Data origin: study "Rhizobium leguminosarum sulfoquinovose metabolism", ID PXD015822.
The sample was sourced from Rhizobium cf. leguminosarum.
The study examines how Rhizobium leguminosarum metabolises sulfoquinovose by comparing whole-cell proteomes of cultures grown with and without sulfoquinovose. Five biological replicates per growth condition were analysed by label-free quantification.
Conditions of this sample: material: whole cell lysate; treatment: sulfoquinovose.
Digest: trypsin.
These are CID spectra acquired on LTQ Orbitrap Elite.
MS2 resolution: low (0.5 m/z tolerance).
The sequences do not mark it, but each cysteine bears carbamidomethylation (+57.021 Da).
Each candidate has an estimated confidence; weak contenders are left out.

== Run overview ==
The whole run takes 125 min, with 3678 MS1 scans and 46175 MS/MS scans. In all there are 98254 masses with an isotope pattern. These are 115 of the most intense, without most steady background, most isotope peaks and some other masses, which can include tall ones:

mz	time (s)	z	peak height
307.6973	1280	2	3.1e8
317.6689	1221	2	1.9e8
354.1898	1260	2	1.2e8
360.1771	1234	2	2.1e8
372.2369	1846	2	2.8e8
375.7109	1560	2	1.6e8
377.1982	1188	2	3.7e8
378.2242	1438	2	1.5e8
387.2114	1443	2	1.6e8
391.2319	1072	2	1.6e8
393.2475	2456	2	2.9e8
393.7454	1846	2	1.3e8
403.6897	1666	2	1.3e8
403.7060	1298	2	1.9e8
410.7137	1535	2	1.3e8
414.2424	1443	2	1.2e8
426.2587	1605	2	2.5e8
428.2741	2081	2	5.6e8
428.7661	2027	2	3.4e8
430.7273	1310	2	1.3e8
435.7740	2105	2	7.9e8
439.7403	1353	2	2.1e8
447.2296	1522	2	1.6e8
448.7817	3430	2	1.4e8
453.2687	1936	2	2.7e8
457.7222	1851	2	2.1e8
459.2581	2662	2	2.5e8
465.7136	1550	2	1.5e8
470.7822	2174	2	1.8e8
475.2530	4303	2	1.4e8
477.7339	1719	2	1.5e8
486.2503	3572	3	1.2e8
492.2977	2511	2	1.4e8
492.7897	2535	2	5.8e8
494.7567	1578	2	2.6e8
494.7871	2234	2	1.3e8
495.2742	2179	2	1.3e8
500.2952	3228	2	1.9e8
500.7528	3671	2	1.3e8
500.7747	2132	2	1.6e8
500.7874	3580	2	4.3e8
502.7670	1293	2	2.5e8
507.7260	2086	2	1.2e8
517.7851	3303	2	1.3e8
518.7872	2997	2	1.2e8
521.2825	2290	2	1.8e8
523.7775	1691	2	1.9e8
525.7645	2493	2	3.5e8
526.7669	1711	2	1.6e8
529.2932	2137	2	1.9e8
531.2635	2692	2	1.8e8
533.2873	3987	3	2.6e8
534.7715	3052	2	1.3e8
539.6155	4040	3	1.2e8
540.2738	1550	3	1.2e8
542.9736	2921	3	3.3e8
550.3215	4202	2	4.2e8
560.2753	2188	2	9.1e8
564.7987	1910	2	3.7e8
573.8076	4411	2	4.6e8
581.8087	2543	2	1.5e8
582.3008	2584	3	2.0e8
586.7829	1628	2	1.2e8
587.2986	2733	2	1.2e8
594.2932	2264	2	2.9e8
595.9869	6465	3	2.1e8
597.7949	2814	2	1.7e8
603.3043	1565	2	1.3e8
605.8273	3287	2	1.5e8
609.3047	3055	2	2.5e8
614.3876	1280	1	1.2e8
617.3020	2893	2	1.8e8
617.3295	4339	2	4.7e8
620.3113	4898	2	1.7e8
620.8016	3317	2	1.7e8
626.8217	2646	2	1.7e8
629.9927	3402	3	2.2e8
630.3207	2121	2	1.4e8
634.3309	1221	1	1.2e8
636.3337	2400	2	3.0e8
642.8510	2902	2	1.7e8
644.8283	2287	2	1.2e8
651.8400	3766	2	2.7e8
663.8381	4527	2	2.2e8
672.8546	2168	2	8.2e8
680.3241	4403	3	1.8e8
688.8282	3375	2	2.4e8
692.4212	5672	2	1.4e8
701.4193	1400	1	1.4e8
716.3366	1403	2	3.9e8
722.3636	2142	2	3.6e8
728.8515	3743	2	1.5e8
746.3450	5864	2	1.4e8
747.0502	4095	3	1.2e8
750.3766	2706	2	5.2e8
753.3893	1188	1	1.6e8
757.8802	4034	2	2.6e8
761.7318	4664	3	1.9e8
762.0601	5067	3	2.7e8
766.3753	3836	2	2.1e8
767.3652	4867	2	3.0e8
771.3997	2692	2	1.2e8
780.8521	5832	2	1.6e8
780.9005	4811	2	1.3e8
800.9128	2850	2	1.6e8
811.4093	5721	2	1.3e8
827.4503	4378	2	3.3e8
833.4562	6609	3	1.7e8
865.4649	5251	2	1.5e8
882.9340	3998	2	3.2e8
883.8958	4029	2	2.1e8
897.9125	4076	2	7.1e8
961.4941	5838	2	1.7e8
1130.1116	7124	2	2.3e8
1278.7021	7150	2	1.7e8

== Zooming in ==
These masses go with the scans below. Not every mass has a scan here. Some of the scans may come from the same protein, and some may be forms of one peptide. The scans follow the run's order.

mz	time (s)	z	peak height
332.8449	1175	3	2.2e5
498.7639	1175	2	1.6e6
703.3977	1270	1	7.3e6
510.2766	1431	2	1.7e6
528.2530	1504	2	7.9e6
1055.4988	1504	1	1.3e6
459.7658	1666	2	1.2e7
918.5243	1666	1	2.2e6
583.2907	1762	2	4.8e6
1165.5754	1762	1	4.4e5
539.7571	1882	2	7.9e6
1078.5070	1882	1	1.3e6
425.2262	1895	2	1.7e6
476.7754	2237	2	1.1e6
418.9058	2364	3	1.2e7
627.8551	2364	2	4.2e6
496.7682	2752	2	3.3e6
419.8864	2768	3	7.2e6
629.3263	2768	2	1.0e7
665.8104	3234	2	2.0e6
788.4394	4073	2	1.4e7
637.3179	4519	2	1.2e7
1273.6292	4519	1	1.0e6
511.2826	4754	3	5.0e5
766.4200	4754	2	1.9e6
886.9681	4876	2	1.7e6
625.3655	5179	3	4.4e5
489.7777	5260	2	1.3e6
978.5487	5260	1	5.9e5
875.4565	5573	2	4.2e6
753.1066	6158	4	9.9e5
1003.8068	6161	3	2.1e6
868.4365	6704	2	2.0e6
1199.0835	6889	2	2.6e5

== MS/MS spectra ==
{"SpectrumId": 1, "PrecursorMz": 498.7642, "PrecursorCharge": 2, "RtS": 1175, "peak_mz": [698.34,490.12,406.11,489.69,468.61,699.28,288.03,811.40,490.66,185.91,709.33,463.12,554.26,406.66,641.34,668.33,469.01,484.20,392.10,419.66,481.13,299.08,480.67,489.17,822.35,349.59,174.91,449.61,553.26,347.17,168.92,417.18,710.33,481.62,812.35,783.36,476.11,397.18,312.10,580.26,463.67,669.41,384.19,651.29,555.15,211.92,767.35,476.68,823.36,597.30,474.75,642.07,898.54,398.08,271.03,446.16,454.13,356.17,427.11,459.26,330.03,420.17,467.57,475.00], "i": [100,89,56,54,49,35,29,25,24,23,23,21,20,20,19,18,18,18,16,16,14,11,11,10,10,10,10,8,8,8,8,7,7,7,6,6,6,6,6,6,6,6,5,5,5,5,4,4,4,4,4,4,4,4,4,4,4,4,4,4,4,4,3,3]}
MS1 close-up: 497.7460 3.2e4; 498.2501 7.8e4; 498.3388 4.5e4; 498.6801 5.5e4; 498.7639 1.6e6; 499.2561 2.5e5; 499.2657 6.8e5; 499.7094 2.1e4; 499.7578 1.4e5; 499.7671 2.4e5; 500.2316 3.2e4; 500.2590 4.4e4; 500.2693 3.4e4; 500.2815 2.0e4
Potential peptides:
1. ANIGSHELR, probability 99%
Peak assignments: 698.34 -> y6, 490.12 -> prec-H2O++, 406.11 -> y7++, 699.28 -> y6 M+1, 288.03 -> y2, 811.40 -> y7, 185.91 -> b2, 709.33 -> b7, 463.12 -> y8++, 554.26 -> y4, 641.34 -> y5, 299.08 -> b3, 822.35 -> b8, 349.59 -> y6++, 417.18 -> y3, 710.33 -> b7 M+1, 812.35 -> y7 M+1, 580.26 -> b6, 555.15 -> y4 M+1, 823.36 -> b8 M+1, 356.17 -> b4

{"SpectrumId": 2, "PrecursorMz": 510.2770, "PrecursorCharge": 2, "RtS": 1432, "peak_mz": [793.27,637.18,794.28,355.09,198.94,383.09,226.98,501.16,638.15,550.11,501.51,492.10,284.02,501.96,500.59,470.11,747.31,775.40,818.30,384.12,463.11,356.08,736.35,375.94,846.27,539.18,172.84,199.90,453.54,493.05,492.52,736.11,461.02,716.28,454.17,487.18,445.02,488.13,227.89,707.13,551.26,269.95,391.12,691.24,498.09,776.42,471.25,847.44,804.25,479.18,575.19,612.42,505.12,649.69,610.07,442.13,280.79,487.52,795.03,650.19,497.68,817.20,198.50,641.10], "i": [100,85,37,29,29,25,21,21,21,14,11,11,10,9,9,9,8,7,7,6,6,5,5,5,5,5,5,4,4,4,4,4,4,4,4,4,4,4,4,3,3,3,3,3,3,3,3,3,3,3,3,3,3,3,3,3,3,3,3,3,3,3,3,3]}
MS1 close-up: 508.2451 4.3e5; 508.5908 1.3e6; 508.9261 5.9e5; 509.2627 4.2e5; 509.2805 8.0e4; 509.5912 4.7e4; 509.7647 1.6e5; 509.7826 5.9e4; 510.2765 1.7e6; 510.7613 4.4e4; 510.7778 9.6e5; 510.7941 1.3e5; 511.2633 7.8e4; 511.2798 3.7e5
Potential peptides:
1. IIGVSSSSNR, probability 99%
Peak assignments: 793.27 -> y8, 637.18 -> y6, 794.28 -> y8 M+1, 355.09 -> a4, 198.94 -> a2, 383.09 -> b4, 226.98 -> b2, 501.16 -> prec-H2O++, 638.15 -> y6 M+1, 550.11 -> y5, 284.02 -> b3, 470.11 -> b5, 384.12 -> b4 M+1, 463.11 -> y4, 539.18 -> b6-H2O, 736.11 -> y7, 551.26 -> y5 M+1, 471.25 -> b5 M+1, 442.13 -> a5

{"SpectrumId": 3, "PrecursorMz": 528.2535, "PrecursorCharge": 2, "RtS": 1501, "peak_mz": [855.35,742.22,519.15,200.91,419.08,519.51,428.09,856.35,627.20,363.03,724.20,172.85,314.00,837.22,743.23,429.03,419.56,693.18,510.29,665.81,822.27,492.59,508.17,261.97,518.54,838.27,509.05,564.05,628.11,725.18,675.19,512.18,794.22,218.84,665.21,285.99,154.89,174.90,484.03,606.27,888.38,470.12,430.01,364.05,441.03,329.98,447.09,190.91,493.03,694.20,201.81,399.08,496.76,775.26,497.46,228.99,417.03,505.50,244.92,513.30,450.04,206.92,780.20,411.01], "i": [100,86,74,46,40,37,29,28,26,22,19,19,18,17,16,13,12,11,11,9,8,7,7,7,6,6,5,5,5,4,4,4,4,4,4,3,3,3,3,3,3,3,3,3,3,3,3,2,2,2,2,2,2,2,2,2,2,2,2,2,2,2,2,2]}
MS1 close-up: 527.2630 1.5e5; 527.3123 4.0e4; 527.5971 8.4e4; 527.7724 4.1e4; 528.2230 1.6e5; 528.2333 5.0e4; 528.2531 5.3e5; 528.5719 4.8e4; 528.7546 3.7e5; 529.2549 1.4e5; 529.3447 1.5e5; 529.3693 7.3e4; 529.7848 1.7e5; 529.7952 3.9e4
Potential peptides:
1. AEIDTYTSR, probability 99%
Peak assignments: 855.35 -> y7, 742.22 -> y6, 519.15 -> prec-H2O++, 200.91 -> b2, 419.08 -> y7-H2O++, 428.09 -> y7++, 856.35 -> y7 M+1, 627.20 -> y5, 363.03 -> y3, 724.20 -> y6-H2O, 172.85 -> a2, 314.00 -> b3, 837.22 -> y7-H2O, 743.23 -> y6 M+1, 693.18 -> b6, 492.59 -> y8++, 508.17 -> y4-H2O, 261.97 -> y2, 628.11 -> y5 M+1, 675.19 -> b6-H2O, 512.18 -> b5-H2O, 794.22 -> b7, 665.21 -> a6, 285.99 -> a3, 174.90 -> y1, 364.05 -> y3 M+1, 694.20 -> b6 M+1, 411.01 -> b4-H2O

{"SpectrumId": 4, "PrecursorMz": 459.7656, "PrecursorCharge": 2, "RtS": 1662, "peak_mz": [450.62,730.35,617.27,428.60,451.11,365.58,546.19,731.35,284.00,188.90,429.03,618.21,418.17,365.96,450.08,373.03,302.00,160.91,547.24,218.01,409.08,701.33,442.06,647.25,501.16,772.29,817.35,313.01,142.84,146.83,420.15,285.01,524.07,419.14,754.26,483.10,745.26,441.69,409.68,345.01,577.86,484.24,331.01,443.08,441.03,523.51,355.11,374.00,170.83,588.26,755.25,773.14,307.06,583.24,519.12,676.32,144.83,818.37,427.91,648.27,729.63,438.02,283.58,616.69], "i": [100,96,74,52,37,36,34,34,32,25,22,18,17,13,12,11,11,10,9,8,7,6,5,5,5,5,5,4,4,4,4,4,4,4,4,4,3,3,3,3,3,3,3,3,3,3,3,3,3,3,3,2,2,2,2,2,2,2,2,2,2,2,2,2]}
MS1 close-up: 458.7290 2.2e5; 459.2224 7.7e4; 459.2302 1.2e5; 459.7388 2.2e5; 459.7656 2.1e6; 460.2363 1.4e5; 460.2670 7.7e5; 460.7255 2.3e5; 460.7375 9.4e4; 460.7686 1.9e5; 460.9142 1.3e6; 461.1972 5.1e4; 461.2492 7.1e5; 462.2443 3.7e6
Potential peptides:
1. TSLAQSIAK, probability 99%
Peak assignments: 450.62 -> prec-H2O++, 730.35 -> y7, 617.27 -> y6, 365.58 -> y7++, 546.19 -> y5, 731.35 -> y7 M+1, 284.00 -> b3-H2O, 188.90 -> b2, 618.21 -> y6 M+1, 418.17 -> y4, 373.03 -> b4, 302.00 -> b3, 160.91 -> a2, 547.24 -> y5 M+1, 218.01 -> y2, 701.33 -> b7, 501.16 -> b5, 772.29 -> b8, 817.35 -> y8, 419.14 -> y4 M+1, 754.26 -> b8-H2O, 483.10 -> b5-H2O, 355.11 -> b4-H2O, 374.00 -> b4 M+1, 588.26 -> b6, 773.14 -> b8 M+1, 818.37 -> y8 M+1

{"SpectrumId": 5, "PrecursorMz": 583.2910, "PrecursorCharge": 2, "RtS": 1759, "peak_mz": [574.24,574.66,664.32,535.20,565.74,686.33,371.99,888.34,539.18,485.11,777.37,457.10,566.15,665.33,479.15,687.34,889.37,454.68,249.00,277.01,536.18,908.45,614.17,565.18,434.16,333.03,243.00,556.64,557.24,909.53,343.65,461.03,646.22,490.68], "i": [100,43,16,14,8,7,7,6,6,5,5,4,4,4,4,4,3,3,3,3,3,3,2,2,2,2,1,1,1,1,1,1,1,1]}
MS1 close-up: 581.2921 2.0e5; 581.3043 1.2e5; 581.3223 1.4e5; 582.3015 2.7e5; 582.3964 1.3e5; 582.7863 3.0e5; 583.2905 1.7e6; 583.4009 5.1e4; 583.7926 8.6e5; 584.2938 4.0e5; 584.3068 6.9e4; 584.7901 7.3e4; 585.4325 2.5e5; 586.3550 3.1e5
Potential peptides:
1. QEMLETTSVK, probability 99%
Peak assignments: 574.24 -> prec-H2O++, 664.32 -> y6, 535.20 -> y5, 371.99 -> b3-NH3, 485.11 -> b4-NH3, 777.37 -> y7, 665.33 -> y6 M+1, 454.68 -> y8++, 536.18 -> y5 M+1, 908.45 -> y8, 614.17 -> b5-NH3, 434.16 -> y4, 909.53 -> y8 M+1

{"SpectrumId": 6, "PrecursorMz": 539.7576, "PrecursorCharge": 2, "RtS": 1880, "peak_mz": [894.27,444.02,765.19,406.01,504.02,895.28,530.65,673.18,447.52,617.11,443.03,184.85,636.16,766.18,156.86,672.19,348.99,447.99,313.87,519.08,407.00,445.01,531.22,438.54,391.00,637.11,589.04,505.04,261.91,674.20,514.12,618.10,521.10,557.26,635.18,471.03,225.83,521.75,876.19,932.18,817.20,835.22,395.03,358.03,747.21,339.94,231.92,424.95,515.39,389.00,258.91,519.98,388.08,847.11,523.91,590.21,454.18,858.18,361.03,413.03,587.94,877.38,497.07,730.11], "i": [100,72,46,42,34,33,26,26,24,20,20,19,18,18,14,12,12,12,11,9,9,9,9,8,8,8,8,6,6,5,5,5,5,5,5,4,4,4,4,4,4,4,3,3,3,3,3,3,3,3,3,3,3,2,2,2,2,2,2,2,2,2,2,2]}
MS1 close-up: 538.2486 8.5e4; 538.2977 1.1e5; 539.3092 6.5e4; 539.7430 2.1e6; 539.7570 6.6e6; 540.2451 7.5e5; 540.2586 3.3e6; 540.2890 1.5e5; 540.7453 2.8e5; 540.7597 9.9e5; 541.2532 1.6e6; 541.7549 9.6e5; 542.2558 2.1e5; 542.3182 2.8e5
Potential peptides:
1. ALEEVMGSDK, probability 99%
Peak assignments: 894.27 -> y8, 765.19 -> y7, 406.01 -> y4, 504.02 -> y9++, 895.28 -> y8 M+1, 530.65 -> prec-H2O++, 673.18 -> b6, 447.52 -> y8++, 443.03 -> b4, 184.85 -> b2, 636.16 -> y6, 766.18 -> y7 M+1, 156.86 -> a2, 348.99 -> y3, 313.87 -> b3, 519.08 -> y5-H2O, 407.00 -> y4 M+1, 438.54 -> y8-H2O++, 637.11 -> y6 M+1, 261.91 -> y2, 674.20 -> b6 M+1, 514.12 -> a5, 876.19 -> y8-H2O, 932.18 -> b9, 817.20 -> b8, 747.21 -> y7-H2O, 424.95 -> b4-H2O, 389.00 -> y4-NH3, 388.08 -> y4-H2O, 877.38 -> y8-H2O M+1, 730.11 -> b7

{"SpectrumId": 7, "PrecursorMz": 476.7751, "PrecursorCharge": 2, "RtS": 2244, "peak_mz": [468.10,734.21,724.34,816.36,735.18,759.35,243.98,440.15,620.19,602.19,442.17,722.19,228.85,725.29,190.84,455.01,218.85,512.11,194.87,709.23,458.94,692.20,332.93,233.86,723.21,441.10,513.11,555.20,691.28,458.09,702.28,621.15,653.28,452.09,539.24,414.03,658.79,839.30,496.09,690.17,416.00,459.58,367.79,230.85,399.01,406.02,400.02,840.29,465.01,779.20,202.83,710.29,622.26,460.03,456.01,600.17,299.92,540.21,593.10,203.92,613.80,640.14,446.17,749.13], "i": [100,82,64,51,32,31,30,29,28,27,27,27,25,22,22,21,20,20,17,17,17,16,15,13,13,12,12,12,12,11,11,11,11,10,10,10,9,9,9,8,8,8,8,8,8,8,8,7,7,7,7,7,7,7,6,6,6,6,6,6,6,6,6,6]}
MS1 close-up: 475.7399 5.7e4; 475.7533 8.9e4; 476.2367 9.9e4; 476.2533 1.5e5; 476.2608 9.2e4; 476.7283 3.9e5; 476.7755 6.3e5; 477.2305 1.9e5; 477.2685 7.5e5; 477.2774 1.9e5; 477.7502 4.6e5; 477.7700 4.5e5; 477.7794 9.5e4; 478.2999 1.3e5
Potential peptides:
1. IDANVPVPK, probability 99%
Peak assignments: 468.10 -> prec-H2O++, 724.34 -> y7, 243.98 -> y2, 440.15 -> y4, 228.85 -> b2, 725.29 -> y7 M+1, 709.23 -> b7, 692.20 -> b7-NH3, 691.28 -> b7-H2O, 653.28 -> y6, 539.24 -> y5, 414.03 -> b4, 839.30 -> y8, 496.09 -> b5-NH3, 710.29 -> b7 M+1, 299.92 -> b3, 593.10 -> b6-NH3

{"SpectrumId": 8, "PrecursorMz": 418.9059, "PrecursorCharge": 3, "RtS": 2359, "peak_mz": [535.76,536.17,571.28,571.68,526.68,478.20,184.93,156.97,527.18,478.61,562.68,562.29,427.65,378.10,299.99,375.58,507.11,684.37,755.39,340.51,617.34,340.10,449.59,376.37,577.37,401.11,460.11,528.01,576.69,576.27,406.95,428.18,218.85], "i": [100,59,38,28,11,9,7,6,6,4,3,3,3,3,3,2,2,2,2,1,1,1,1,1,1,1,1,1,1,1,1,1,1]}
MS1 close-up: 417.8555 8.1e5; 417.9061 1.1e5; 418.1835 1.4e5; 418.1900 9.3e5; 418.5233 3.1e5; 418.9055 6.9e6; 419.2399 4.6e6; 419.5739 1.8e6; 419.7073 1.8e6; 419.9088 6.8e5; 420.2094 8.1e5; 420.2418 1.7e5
Potential peptides:
1. LADTVASHLSIK, probability 99%
Peak assignments: 535.76 -> y10++, 571.68 -> y11++, 526.68 -> y10-H2O++, 478.20 -> y9++, 184.93 -> b2, 156.97 -> a2, 562.29 -> y11-H2O++, 427.65 -> y8++, 378.10 -> y7++, 299.99 -> b3

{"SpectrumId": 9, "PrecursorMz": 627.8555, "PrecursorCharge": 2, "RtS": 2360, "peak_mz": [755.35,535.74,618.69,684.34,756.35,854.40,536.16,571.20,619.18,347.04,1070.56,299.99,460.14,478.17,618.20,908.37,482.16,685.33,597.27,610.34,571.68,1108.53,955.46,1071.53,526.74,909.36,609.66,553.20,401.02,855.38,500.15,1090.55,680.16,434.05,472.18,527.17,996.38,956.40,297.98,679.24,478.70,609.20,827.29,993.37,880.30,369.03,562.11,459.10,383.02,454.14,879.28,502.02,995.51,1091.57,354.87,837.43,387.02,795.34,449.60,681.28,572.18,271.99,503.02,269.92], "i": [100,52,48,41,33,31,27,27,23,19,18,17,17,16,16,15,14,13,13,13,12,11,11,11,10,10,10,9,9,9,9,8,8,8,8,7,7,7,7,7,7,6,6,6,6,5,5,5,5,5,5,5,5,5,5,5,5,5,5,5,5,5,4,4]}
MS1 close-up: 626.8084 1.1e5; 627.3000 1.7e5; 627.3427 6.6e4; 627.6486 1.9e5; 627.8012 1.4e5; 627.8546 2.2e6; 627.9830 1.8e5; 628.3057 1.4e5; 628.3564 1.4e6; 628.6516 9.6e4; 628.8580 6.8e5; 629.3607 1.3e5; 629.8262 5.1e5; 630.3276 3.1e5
The same neutral mass as scan 8, at another charge and at about the same time. The peaks in common include that scan's b3, y9++, y10++ and y11++.
Potential peptides:
1. LADTVASHLSIK, probability 99%
Peak assignments: 755.35 -> y7, 535.74 -> y10++, 618.69 -> prec-H2O++, 684.34 -> y6, 756.35 -> y7 M+1, 854.40 -> y8, 571.20 -> b6, 347.04 -> y3, 1070.56 -> y10, 299.99 -> b3, 460.14 -> y4, 478.17 -> y9++, 908.37 -> b9, 482.16 -> b5-H2O, 685.33 -> y6 M+1, 597.27 -> y5, 571.68 -> y11++, 1108.53 -> b11, 955.46 -> y9, 1071.53 -> y10 M+1, 526.74 -> y10-H2O++, 909.36 -> b9 M+1, 553.20 -> b6-H2O, 401.02 -> b4, 855.38 -> y8 M+1, 500.15 -> b5, 1090.55 -> b11-H2O, 472.18 -> a5, 956.40 -> y9 M+1, 383.02 -> b4-H2O, 995.51 -> b10, 1091.57 -> b11-H2O M+1, 837.43 -> y8-NH3, 795.34 -> b8, 271.99 -> a3

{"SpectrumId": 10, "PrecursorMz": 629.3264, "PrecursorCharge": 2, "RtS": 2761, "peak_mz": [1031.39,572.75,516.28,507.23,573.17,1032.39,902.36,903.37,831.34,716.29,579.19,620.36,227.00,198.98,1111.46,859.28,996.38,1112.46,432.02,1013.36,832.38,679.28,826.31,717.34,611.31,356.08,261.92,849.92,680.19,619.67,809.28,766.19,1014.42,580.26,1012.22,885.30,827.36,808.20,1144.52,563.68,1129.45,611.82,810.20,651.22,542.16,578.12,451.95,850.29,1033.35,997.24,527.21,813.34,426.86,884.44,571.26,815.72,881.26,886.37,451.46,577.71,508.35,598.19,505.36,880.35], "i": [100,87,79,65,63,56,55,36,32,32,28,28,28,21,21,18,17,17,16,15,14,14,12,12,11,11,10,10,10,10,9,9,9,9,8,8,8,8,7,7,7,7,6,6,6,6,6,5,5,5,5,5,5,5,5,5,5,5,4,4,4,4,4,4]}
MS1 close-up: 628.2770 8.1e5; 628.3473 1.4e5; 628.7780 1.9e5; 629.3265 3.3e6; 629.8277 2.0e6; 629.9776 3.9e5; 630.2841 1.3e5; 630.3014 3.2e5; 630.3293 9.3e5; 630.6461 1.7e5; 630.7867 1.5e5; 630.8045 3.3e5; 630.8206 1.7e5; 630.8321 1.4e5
Potential peptides:
1. ILEADHFGLDK, probability 99%
Peak assignments: 1031.39 -> y9, 572.75 -> y10++, 516.28 -> y9++, 507.23 -> y9-H2O++, 1032.39 -> y9 M+1, 902.36 -> y8, 903.37 -> y8 M+1, 831.34 -> y7, 716.29 -> y6, 579.19 -> y5, 620.36 -> prec-H2O++, 227.00 -> b2, 198.98 -> a2, 1111.46 -> b10, 996.38 -> b9, 1112.46 -> b10 M+1, 432.02 -> y4, 1013.36 -> y9-H2O, 832.38 -> y7 M+1, 679.28 -> b6, 826.31 -> b7, 717.34 -> y6 M+1, 356.08 -> b3, 261.92 -> y2, 580.26 -> y5 M+1, 885.30 -> y8-NH3, 827.36 -> b7 M+1, 1144.52 -> y10, 563.68 -> y10-H2O++, 651.22 -> a6, 542.16 -> b5, 997.24 -> b9 M+1, 813.34 -> y7-H2O, 884.44 -> y8-H2O, 886.37 -> y8-NH3 M+1

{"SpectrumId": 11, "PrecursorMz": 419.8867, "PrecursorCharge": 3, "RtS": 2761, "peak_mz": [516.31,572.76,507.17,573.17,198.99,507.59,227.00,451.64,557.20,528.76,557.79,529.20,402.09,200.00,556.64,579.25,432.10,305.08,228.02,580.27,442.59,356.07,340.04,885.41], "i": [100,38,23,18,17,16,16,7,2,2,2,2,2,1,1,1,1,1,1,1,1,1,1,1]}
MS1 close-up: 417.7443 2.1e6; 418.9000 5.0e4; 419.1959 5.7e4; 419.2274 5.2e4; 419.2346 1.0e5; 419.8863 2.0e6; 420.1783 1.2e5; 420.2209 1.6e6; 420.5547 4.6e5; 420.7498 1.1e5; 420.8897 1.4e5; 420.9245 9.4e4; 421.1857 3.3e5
Same neutral mass as scan 10, in a different charge state and at about the same time. Recurring here: that scan's b2, y9++ and y10++.
Potential peptides:
1. ILEADHFGLDK, probability 99%
Peak assignments: 516.31 -> y9++, 572.76 -> y10++, 507.17 -> y9-H2O++, 198.99 -> a2, 227.00 -> b2, 451.64 -> y8++

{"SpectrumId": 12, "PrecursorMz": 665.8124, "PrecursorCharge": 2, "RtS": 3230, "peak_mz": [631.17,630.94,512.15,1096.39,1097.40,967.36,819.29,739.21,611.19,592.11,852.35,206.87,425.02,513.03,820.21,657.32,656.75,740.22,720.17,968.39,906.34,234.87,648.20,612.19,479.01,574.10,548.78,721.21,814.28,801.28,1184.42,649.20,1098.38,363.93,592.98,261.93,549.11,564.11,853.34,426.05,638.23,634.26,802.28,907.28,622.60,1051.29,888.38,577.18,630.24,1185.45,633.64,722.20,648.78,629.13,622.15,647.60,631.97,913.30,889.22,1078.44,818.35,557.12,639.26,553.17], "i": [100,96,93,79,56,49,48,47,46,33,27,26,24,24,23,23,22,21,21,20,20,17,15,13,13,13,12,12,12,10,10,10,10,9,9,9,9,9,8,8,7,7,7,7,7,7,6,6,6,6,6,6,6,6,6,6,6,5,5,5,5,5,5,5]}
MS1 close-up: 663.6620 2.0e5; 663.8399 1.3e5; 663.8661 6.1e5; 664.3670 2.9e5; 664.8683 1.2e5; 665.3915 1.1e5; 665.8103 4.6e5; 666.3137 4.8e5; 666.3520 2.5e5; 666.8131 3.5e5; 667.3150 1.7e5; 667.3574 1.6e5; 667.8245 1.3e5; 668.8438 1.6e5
Potential peptides:
1. SFEDLQVSYDK, probability 99%
Peak assignments: 512.15 -> y4, 1096.39 -> y9, 1097.40 -> y9 M+1, 967.36 -> y8, 819.29 -> b7, 739.21 -> y6, 611.19 -> y5, 592.11 -> b5, 852.35 -> y7, 206.87 -> a2, 425.02 -> y3, 513.03 -> y4 M+1, 820.21 -> b7 M+1, 656.75 -> prec-H2O++, 740.22 -> y6 M+1, 720.17 -> b6, 968.39 -> y8 M+1, 906.34 -> b8, 234.87 -> b2, 612.19 -> y5 M+1, 479.01 -> b4, 574.10 -> b5-H2O, 548.78 -> y9++, 801.28 -> b7-H2O, 1184.42 -> b10, 363.93 -> b3, 592.98 -> b5 M+1, 261.93 -> y2, 564.11 -> a5, 853.34 -> y7 M+1, 426.05 -> y3 M+1, 907.28 -> b8 M+1, 1051.29 -> b9-H2O, 888.38 -> b8-H2O, 1185.45 -> b10 M+1, 622.15 -> y10++, 1078.44 -> y9-H2O

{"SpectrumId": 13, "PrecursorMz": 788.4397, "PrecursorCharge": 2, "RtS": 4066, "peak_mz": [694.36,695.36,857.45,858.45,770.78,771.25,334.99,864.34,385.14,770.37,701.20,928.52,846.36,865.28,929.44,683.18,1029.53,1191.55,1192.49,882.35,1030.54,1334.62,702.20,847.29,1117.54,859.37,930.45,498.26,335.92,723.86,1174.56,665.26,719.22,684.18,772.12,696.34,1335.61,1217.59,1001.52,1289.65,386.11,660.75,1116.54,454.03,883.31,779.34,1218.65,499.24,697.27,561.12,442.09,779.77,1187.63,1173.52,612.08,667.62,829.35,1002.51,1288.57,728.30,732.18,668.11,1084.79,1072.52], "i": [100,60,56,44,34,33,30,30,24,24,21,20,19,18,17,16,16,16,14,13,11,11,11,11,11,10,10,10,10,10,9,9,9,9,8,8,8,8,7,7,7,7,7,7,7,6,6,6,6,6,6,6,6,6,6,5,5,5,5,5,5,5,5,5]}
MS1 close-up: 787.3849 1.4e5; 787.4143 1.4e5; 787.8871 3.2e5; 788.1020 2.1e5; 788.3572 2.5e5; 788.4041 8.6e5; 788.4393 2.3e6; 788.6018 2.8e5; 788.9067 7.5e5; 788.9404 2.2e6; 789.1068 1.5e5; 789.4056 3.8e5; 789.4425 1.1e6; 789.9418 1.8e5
Potential peptides:
1. TSVATSTAYPVLPLR, probability 99%
Peak assignments: 694.36 -> y6, 857.45 -> y7, 864.34 -> b9-H2O, 385.14 -> y3, 701.20 -> b8-H2O, 928.52 -> y8, 865.28 -> b9-H2O M+1, 1029.53 -> y9, 1191.55 -> b12, 1192.49 -> b12 M+1, 882.35 -> b9, 1030.54 -> y9 M+1, 702.20 -> b8-H2O M+1, 498.26 -> y4, 719.22 -> b8, 1217.59 -> y11, 386.11 -> y3 M+1, 1116.54 -> y10, 883.31 -> b9 M+1, 779.34 -> prec-H2O++, 1218.65 -> y11 M+1, 442.09 -> b5-H2O, 1173.52 -> b12-H2O

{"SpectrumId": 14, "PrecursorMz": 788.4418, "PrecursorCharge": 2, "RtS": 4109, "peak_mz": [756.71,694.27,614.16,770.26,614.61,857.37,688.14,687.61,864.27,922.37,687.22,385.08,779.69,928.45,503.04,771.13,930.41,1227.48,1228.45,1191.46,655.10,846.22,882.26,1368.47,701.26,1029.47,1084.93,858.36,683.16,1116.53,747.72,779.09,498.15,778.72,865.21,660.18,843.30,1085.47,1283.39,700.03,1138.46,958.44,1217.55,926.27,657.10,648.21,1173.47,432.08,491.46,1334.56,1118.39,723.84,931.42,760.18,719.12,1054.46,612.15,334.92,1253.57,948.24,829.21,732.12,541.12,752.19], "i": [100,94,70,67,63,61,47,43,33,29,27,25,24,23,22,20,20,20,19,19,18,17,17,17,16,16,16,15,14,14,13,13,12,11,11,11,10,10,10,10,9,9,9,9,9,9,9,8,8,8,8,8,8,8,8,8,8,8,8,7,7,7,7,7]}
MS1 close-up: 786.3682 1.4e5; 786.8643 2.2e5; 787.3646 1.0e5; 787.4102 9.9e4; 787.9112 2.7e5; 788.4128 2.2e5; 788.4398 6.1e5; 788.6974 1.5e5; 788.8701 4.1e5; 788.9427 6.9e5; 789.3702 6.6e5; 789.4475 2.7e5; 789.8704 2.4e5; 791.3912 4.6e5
Same precursor as scan 13. The peaks in common include that scan's y3, y4, y6, y7, y8, y9, y10 and y11.
Potential peptides:
1. TSVATSTAYPVLPLR, probability 99%
Peak assignments: 694.27 -> y6, 857.37 -> y7, 864.27 -> b9-H2O, 385.08 -> y3, 928.45 -> y8, 1191.46 -> b12, 882.26 -> b9, 701.26 -> b8-H2O, 1029.47 -> y9, 858.36 -> y7 M+1, 1116.53 -> y10, 498.15 -> y4, 865.21 -> b9-H2O M+1, 1217.55 -> y11, 648.21 -> b7, 1173.47 -> b12-H2O, 432.08 -> a5, 719.12 -> b8

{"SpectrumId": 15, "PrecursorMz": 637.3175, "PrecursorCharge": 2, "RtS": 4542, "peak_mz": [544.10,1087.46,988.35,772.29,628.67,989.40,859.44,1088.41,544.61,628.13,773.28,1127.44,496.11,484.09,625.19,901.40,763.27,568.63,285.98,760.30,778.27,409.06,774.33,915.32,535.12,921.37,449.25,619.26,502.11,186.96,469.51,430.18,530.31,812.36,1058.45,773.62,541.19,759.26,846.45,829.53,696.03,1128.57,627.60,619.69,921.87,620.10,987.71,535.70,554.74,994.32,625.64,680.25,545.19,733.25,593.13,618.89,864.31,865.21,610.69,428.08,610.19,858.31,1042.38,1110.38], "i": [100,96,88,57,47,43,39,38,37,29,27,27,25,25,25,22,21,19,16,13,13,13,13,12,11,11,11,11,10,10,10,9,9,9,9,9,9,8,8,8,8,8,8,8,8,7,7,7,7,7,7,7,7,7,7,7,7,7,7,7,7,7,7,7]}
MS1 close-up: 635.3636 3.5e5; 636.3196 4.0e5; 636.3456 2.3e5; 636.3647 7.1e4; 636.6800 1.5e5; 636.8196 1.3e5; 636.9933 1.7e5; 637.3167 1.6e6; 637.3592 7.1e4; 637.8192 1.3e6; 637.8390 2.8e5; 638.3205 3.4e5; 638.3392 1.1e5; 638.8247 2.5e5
Potential peptides:
1. SVVSEFESYVK, probability 99%
Peak assignments: 544.10 -> y9++, 1087.46 -> y9, 988.35 -> y8, 772.29 -> y6, 628.67 -> prec-H2O++, 989.40 -> y8 M+1, 1088.41 -> y9 M+1, 773.28 -> y6 M+1, 1127.44 -> b10, 496.11 -> y4, 484.09 -> b5-H2O, 625.19 -> y5, 901.40 -> y7, 285.98 -> b3, 760.30 -> b7-H2O, 778.27 -> b7, 409.06 -> y3, 502.11 -> b5, 186.96 -> b2, 1128.57 -> b10 M+1, 1110.38 -> b10-NH3

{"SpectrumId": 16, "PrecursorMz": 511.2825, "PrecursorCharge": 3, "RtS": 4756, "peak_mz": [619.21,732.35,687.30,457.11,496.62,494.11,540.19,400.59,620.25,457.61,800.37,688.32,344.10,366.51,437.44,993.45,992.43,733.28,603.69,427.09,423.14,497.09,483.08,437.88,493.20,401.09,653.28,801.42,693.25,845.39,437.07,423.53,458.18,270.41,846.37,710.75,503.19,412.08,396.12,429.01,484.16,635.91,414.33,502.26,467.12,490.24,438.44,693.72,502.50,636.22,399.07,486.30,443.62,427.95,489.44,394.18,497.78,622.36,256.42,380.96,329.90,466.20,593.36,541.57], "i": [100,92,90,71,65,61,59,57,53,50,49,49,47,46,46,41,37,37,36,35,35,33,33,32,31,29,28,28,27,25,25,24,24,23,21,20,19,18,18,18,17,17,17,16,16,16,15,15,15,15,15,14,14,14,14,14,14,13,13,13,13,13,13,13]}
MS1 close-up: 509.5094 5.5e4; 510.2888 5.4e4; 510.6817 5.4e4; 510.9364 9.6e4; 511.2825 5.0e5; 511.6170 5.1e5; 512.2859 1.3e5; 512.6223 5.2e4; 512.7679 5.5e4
Potential peptides:
1. KSNPLFLLDEIDK, probability 99%
Peak assignments: 619.21 -> y5, 732.35 -> y6, 687.30 -> b6, 457.11 -> b8++, 496.62 -> y8++, 540.19 -> b5, 400.59 -> b7++, 620.25 -> y5 M+1, 800.37 -> b7, 688.32 -> b6 M+1, 344.10 -> b6++, 366.51 -> y6++, 992.43 -> y8, 733.28 -> y6 M+1, 427.09 -> b4, 423.14 -> y7++, 801.42 -> b7 M+1, 693.25 -> b12++ or y12-H2O++, 845.39 -> y7, 635.91 -> b11++, 414.33 -> y7-H2O++, 427.95 -> b4 M+1

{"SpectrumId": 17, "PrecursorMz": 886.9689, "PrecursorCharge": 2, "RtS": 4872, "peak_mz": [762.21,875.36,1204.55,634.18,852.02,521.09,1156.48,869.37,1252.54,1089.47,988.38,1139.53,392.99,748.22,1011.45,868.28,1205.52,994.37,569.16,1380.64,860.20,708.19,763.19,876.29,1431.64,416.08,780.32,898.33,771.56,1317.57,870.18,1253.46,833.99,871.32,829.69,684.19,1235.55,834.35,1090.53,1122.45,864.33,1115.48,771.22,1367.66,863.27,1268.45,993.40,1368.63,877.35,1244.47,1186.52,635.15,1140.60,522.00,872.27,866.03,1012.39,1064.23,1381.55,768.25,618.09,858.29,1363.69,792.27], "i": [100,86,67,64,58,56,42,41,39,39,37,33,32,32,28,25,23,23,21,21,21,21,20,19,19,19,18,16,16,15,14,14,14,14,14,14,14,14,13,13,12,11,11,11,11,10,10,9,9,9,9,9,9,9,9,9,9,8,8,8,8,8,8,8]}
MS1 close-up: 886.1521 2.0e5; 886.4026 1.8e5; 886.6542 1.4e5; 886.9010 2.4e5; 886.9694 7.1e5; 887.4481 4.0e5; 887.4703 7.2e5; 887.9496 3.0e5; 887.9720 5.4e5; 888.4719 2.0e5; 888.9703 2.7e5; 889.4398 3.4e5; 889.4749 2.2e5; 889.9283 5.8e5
Potential peptides:
1. VNQNLDTLLQIQSMR, probability 99%
Peak assignments: 762.21 -> y6, 875.36 -> y7, 1204.55 -> y10, 634.18 -> y5, 521.09 -> y4, 1252.54 -> b11, 1089.47 -> y9, 988.38 -> y8, 1139.53 -> b10, 392.99 -> y3, 1011.45 -> b9, 1205.52 -> y10 M+1, 994.37 -> b9-NH3, 569.16 -> b5, 1380.64 -> b12, 763.19 -> y6 M+1, 876.29 -> y7 M+1, 1431.64 -> y12, 780.32 -> y13++, 898.33 -> b8, 1317.57 -> y11, 1253.46 -> b11 M+1, 684.19 -> b6, 1235.55 -> b11-NH3, 1090.53 -> y9 M+1, 1122.45 -> b10-NH3, 993.40 -> b9-H2O, 1186.52 -> y10-H2O, 635.15 -> y5 M+1, 1140.60 -> b10 M+1, 522.00 -> y4 M+1, 1012.39 -> b9 M+1, 1381.55 -> b12 M+1, 768.25 -> b7-NH3, 858.29 -> y7-NH3, 1363.69 -> b12-NH3

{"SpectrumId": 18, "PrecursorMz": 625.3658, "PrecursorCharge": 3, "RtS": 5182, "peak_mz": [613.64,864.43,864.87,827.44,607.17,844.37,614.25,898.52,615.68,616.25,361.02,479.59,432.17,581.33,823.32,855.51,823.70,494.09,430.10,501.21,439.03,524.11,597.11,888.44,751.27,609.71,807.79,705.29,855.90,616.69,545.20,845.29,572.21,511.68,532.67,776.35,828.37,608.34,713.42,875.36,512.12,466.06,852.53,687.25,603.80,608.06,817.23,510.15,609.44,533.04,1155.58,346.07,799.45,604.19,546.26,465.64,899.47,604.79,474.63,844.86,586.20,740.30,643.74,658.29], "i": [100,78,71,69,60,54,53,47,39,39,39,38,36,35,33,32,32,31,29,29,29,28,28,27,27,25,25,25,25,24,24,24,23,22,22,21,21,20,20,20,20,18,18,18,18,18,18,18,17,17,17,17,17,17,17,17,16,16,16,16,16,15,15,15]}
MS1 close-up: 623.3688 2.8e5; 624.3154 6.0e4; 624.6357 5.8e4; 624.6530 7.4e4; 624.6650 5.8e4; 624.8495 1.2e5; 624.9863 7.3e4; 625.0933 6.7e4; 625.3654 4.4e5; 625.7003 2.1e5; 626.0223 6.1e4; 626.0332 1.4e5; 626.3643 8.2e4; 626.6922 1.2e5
Potential peptides:
1. PSAIHNVGTVANVLQLLK, probability 99%
Peak assignments: 864.43 -> b17++, 827.44 -> y7, 614.25 -> y5, 898.52 -> y8, 581.33 -> b12++, 855.51 -> b17-H2O++, 501.21 -> y4, 439.03 -> b9++, 524.11 -> b11++, 751.27 -> b15++, 807.79 -> b16++, 776.35 -> b8, 828.37 -> y7 M+1, 713.42 -> y6, 687.25 -> b14++, 1155.58 -> y11, 899.47 -> y8 M+1

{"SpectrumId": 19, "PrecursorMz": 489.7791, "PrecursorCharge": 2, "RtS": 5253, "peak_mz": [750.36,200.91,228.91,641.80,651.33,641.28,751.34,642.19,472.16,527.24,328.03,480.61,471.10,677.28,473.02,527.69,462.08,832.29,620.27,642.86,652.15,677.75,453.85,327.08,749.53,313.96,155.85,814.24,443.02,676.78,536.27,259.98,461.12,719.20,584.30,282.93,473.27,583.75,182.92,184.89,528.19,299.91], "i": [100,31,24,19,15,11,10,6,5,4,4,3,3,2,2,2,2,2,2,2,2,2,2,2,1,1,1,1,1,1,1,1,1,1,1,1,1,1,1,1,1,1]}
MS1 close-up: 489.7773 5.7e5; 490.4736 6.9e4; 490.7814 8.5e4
Potential peptides:
1. DIVDYILK, probability 95%
Peak assignments: 750.36 -> y6, 200.91 -> a2, 228.91 -> b2, 651.33 -> y5, 751.34 -> y6 M+1, 328.03 -> b3, 480.61 -> prec-H2O++, 652.15 -> y5 M+1

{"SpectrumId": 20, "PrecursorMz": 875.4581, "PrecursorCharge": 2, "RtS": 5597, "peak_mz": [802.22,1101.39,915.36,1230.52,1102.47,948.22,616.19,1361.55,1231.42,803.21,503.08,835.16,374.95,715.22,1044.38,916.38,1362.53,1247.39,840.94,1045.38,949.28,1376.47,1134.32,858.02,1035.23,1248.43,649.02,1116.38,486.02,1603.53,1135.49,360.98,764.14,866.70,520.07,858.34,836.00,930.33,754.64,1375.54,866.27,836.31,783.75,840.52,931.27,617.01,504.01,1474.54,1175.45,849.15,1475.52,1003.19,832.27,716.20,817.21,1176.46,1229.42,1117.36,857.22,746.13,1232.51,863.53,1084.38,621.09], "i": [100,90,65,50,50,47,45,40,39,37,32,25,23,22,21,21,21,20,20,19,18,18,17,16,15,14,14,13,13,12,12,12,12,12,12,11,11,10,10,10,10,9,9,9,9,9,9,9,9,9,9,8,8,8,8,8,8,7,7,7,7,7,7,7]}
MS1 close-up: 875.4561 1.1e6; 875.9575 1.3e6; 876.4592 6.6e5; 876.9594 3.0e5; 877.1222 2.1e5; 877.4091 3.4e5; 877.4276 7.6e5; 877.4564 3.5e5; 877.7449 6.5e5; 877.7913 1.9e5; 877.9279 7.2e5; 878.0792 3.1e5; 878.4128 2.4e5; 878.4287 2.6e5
Potential peptides:
1. ALGFMEGEISVLQVEK, probability 99%
Peak assignments: 802.22 -> y7, 1101.39 -> y10, 915.36 -> y8, 1230.52 -> y11, 1102.47 -> y10 M+1, 948.22 -> b9, 616.19 -> y5, 1361.55 -> y12, 1231.42 -> y11 M+1, 803.21 -> y7 M+1, 503.08 -> y4, 835.16 -> b8, 374.95 -> y3, 715.22 -> y6, 1044.38 -> y9, 916.38 -> y8 M+1, 1362.53 -> y12 M+1, 1247.39 -> b12, 949.28 -> b9 M+1, 1134.32 -> b11, 1035.23 -> b10, 1248.43 -> b12 M+1, 649.02 -> b6, 1116.38 -> b11-H2O, 486.02 -> y4-NH3, 1603.53 -> b15, 1135.49 -> b11 M+1, 360.98 -> a4, 520.07 -> b5, 836.00 -> b8 M+1, 930.33 -> b9-H2O, 754.64 -> y13++, 1375.54 -> b13, 866.27 -> prec-H2O++, 617.01 -> y5 M+1, 504.01 -> y4 M+1, 1474.54 -> b14, 1475.52 -> b14 M+1, 716.20 -> y6 M+1, 817.21 -> b8-H2O, 1229.42 -> b12-H2O, 1084.38 -> y10-NH3, 621.09 -> a6

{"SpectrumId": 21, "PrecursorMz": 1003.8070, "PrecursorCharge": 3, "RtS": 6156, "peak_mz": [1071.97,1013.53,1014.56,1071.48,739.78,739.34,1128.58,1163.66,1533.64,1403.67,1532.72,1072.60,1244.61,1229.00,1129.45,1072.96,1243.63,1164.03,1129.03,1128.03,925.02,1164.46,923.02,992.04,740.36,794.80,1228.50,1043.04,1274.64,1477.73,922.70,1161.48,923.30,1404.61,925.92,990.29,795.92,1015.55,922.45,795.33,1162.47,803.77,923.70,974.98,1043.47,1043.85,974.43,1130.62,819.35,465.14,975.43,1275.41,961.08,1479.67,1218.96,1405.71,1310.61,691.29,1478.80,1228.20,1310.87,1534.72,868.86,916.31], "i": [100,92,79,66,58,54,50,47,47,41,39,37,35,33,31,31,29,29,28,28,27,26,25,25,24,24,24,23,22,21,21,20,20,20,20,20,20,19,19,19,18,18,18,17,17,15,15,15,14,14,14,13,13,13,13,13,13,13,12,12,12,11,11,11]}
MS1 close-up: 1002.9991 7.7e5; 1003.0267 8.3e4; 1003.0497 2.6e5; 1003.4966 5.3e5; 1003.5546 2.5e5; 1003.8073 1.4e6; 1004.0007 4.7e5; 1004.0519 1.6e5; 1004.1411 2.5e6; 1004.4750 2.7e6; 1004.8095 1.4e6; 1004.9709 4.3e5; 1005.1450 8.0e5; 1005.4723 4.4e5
Potential peptides:
1. EDFYEALGHVLEEPHDDPVELEALSR, probability 99%
Peak assignments: 1071.97 -> y19++, 1013.53 -> y9, 739.78 -> y13++, 1128.58 -> y10, 1163.66 -> y21++, 1533.64 -> b13 M+1, 1403.67 -> b12, 1532.72 -> b13, 1243.63 -> y11, 1128.03 -> y20++, 925.02 -> y16++, 1043.04 -> y18++, 1274.64 -> b11, 1477.73 -> y13, 922.70 -> y24+++, 1161.48 -> b10 or b20++, 1404.61 -> b12 M+1, 803.77 -> y14++, 974.98 -> y17++, 819.35 -> y22+++, 961.08 -> y25+++, 1478.80 -> y13 M+1, 1228.20 -> y22++

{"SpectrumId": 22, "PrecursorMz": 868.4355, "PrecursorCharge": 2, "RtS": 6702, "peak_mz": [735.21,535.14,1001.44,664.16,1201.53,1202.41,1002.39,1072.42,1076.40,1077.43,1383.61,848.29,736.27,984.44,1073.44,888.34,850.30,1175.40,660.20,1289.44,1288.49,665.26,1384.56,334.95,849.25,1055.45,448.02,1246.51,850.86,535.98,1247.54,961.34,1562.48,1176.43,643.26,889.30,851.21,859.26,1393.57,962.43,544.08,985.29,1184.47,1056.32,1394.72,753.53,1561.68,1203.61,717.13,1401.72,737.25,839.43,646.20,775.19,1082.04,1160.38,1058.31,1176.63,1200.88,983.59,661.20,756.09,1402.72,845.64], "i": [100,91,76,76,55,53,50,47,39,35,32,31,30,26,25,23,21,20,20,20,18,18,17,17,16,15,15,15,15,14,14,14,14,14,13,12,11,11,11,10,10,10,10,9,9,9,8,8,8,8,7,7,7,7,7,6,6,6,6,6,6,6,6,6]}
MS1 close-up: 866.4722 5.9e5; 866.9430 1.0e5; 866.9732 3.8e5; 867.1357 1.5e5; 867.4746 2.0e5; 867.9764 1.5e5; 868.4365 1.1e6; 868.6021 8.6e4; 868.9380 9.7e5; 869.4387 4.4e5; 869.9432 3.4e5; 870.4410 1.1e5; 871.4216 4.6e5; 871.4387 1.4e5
Potential peptides:
1. DNIFAVDLLAESICR, probability 99%
Peak assignments: 735.21 -> y6, 535.14 -> y4, 1001.44 -> b9, 664.16 -> y5, 1201.53 -> b11, 1002.39 -> b9 M+1, 1072.42 -> b10, 1076.40 -> y9, 1383.61 -> b13-H2O, 848.29 -> y7, 736.27 -> y6 M+1, 984.44 -> b9-NH3, 1073.44 -> b10 M+1, 888.34 -> b8, 1175.40 -> y10, 660.20 -> b6, 1288.49 -> b12, 665.26 -> y5 M+1, 334.95 -> y2, 849.25 -> y7 M+1, 1055.45 -> b10-NH3, 448.02 -> y3, 1246.51 -> y11, 535.98 -> y4 M+1, 1247.54 -> y11 M+1, 961.34 -> y8, 1176.43 -> y10 M+1, 643.26 -> b6-NH3, 889.30 -> b8 M+1, 859.26 -> prec-H2O++, 1393.57 -> y12, 962.43 -> y8 M+1, 544.08 -> b5-NH3, 985.29 -> b9-NH3 M+1, 1184.47 -> b11-NH3, 1056.32 -> b10-NH3 M+1, 1394.72 -> y12 M+1, 1561.68 -> b14, 717.13 -> y6-H2O, 1401.72 -> b13, 646.20 -> y5-H2O, 775.19 -> b7, 1058.31 -> y9-H2O, 661.20 -> b6 M+1, 1402.72 -> b13 M+1

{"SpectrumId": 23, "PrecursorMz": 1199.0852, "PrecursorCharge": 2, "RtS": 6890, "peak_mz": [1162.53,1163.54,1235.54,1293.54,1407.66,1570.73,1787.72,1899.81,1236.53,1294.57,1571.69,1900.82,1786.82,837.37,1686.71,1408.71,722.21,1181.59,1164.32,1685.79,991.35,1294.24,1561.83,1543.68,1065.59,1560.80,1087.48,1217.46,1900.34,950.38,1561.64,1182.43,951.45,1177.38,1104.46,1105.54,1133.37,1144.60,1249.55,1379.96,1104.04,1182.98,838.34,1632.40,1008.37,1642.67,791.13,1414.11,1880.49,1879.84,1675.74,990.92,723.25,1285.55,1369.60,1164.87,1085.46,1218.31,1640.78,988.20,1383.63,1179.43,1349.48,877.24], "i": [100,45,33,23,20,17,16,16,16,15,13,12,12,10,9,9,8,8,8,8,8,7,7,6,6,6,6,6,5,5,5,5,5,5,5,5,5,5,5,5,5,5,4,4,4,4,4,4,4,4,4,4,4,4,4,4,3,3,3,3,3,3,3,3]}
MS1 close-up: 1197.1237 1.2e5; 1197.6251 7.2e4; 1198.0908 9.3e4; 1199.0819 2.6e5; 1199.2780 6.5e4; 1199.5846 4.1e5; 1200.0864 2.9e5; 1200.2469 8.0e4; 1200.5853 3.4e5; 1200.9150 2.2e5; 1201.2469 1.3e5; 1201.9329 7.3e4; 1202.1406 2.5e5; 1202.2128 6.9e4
Potential peptides:
1. DIGLVITDYNMPDIDGFELTR, probability 99%
Peak assignments: 1162.53 -> y10, 1163.54 -> y10 M+1, 1235.54 -> b11, 1293.54 -> y11, 1407.66 -> y12, 1570.73 -> y13, 1787.72 -> y15 M+1, 1899.81 -> y16, 1236.53 -> b11 M+1, 1571.69 -> y13 M+1, 1786.82 -> y15, 837.37 -> y7, 1686.71 -> y14 M+1, 1408.71 -> y12 M+1, 722.21 -> y6, 1685.79 -> y14, 1543.68 -> b14-NH3, 1065.59 -> y9, 1560.80 -> b14, 1087.48 -> b10-NH3, 1217.46 -> b11-H2O, 1561.64 -> b14 M+1, 1104.46 -> b10, 1144.60 -> y10-H2O, 838.34 -> y7 M+1, 1879.84 -> b17, 1675.74 -> b15, 723.25 -> y6 M+1, 1218.31 -> b11-H2O M+1

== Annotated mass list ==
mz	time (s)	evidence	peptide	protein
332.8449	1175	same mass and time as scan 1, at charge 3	ANIGSHELR	Response regulator (A0A179BBN7)
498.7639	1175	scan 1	ANIGSHELR	Response regulator (A0A179BBN7)
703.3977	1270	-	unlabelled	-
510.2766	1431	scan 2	IIGVSSSSNR	Response regulator (A0A179BBN7)
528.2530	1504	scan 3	AEIDTYTSR	lon
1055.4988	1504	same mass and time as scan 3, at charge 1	AEIDTYTSR	lon
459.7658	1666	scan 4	TSLAQSIAK	lon
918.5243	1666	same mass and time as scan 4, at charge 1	TSLAQSIAK	lon
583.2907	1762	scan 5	QEMLETTSVK	lon
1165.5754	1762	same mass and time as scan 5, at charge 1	QEMLETTSVK	lon
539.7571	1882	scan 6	ALEEVMGSDK	lon
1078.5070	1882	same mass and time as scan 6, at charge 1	ALEEVMGSDK	lon
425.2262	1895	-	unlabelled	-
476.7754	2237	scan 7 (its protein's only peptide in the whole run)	IDANVPVPK	Histidine phosphatase family protein (A0A154ILI0) (rests on one peptide)
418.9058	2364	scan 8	LADTVASHLSIK	lon
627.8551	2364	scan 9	LADTVASHLSIK	lon
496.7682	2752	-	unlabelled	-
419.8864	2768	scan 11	ILEADHFGLDK	lon
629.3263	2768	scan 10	ILEADHFGLDK	lon
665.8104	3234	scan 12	SFEDLQVSYDK	Response regulator (A0A179BBN7)
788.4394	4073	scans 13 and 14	TSVATSTAYPVLPLR	lon
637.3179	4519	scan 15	SVVSEFESYVK	lon
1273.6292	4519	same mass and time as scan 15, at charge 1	SVVSEFESYVK	lon
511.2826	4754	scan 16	KSNPLFLLDEIDK	lon
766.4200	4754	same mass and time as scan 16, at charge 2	KSNPLFLLDEIDK	lon
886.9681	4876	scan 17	VNQNLDTLLQIQSMR	Response regulator (A0A179BBN7)
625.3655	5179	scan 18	PSAIHNVGTVANVLQLLK	lon
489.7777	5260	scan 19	DIVDYILK	Response regulator (A0A179BBN7)
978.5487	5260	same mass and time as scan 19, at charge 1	DIVDYILK	Response regulator (A0A179BBN7)
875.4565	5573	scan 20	ALGFMEGEISVLQVEK	lon
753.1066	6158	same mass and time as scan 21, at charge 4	EDFYEALGHVLEEPHDDPVELEALSR	lon
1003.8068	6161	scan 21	EDFYEALGHVLEEPHDDPVELEALSR	lon
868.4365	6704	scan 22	DNIFAVDLLAESICR	Response regulator (A0A179BBN7)
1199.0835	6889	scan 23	DIGLVITDYNMPDIDGFELTR	Response regulator (A0A179BBN7)

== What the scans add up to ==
- Scans 1, 2, 12, 17, 19, 22 and 23: 7 peptides of Response regulator (A4U53_08425, A0A179BBN7, Rhizobium leguminosarum). These scans cover residues 51-61, 113-135, 186-206, 210-228 and 256-270 of its 276 residues.
- Scans 3, 4, 5, 6, 8, 9, 10, 11, 13, 14, 15, 16, 18, 20 and 21: 12 peptides of Lon protease (lon, A0A7Y2R2G0, Rhizobium laguerreae). These scans cover residues 5-19, 41-50, 67-84, 100-145, 167-178, 183-192, 198-213, 321-331, 365-373 and 417-429 of its 805 residues.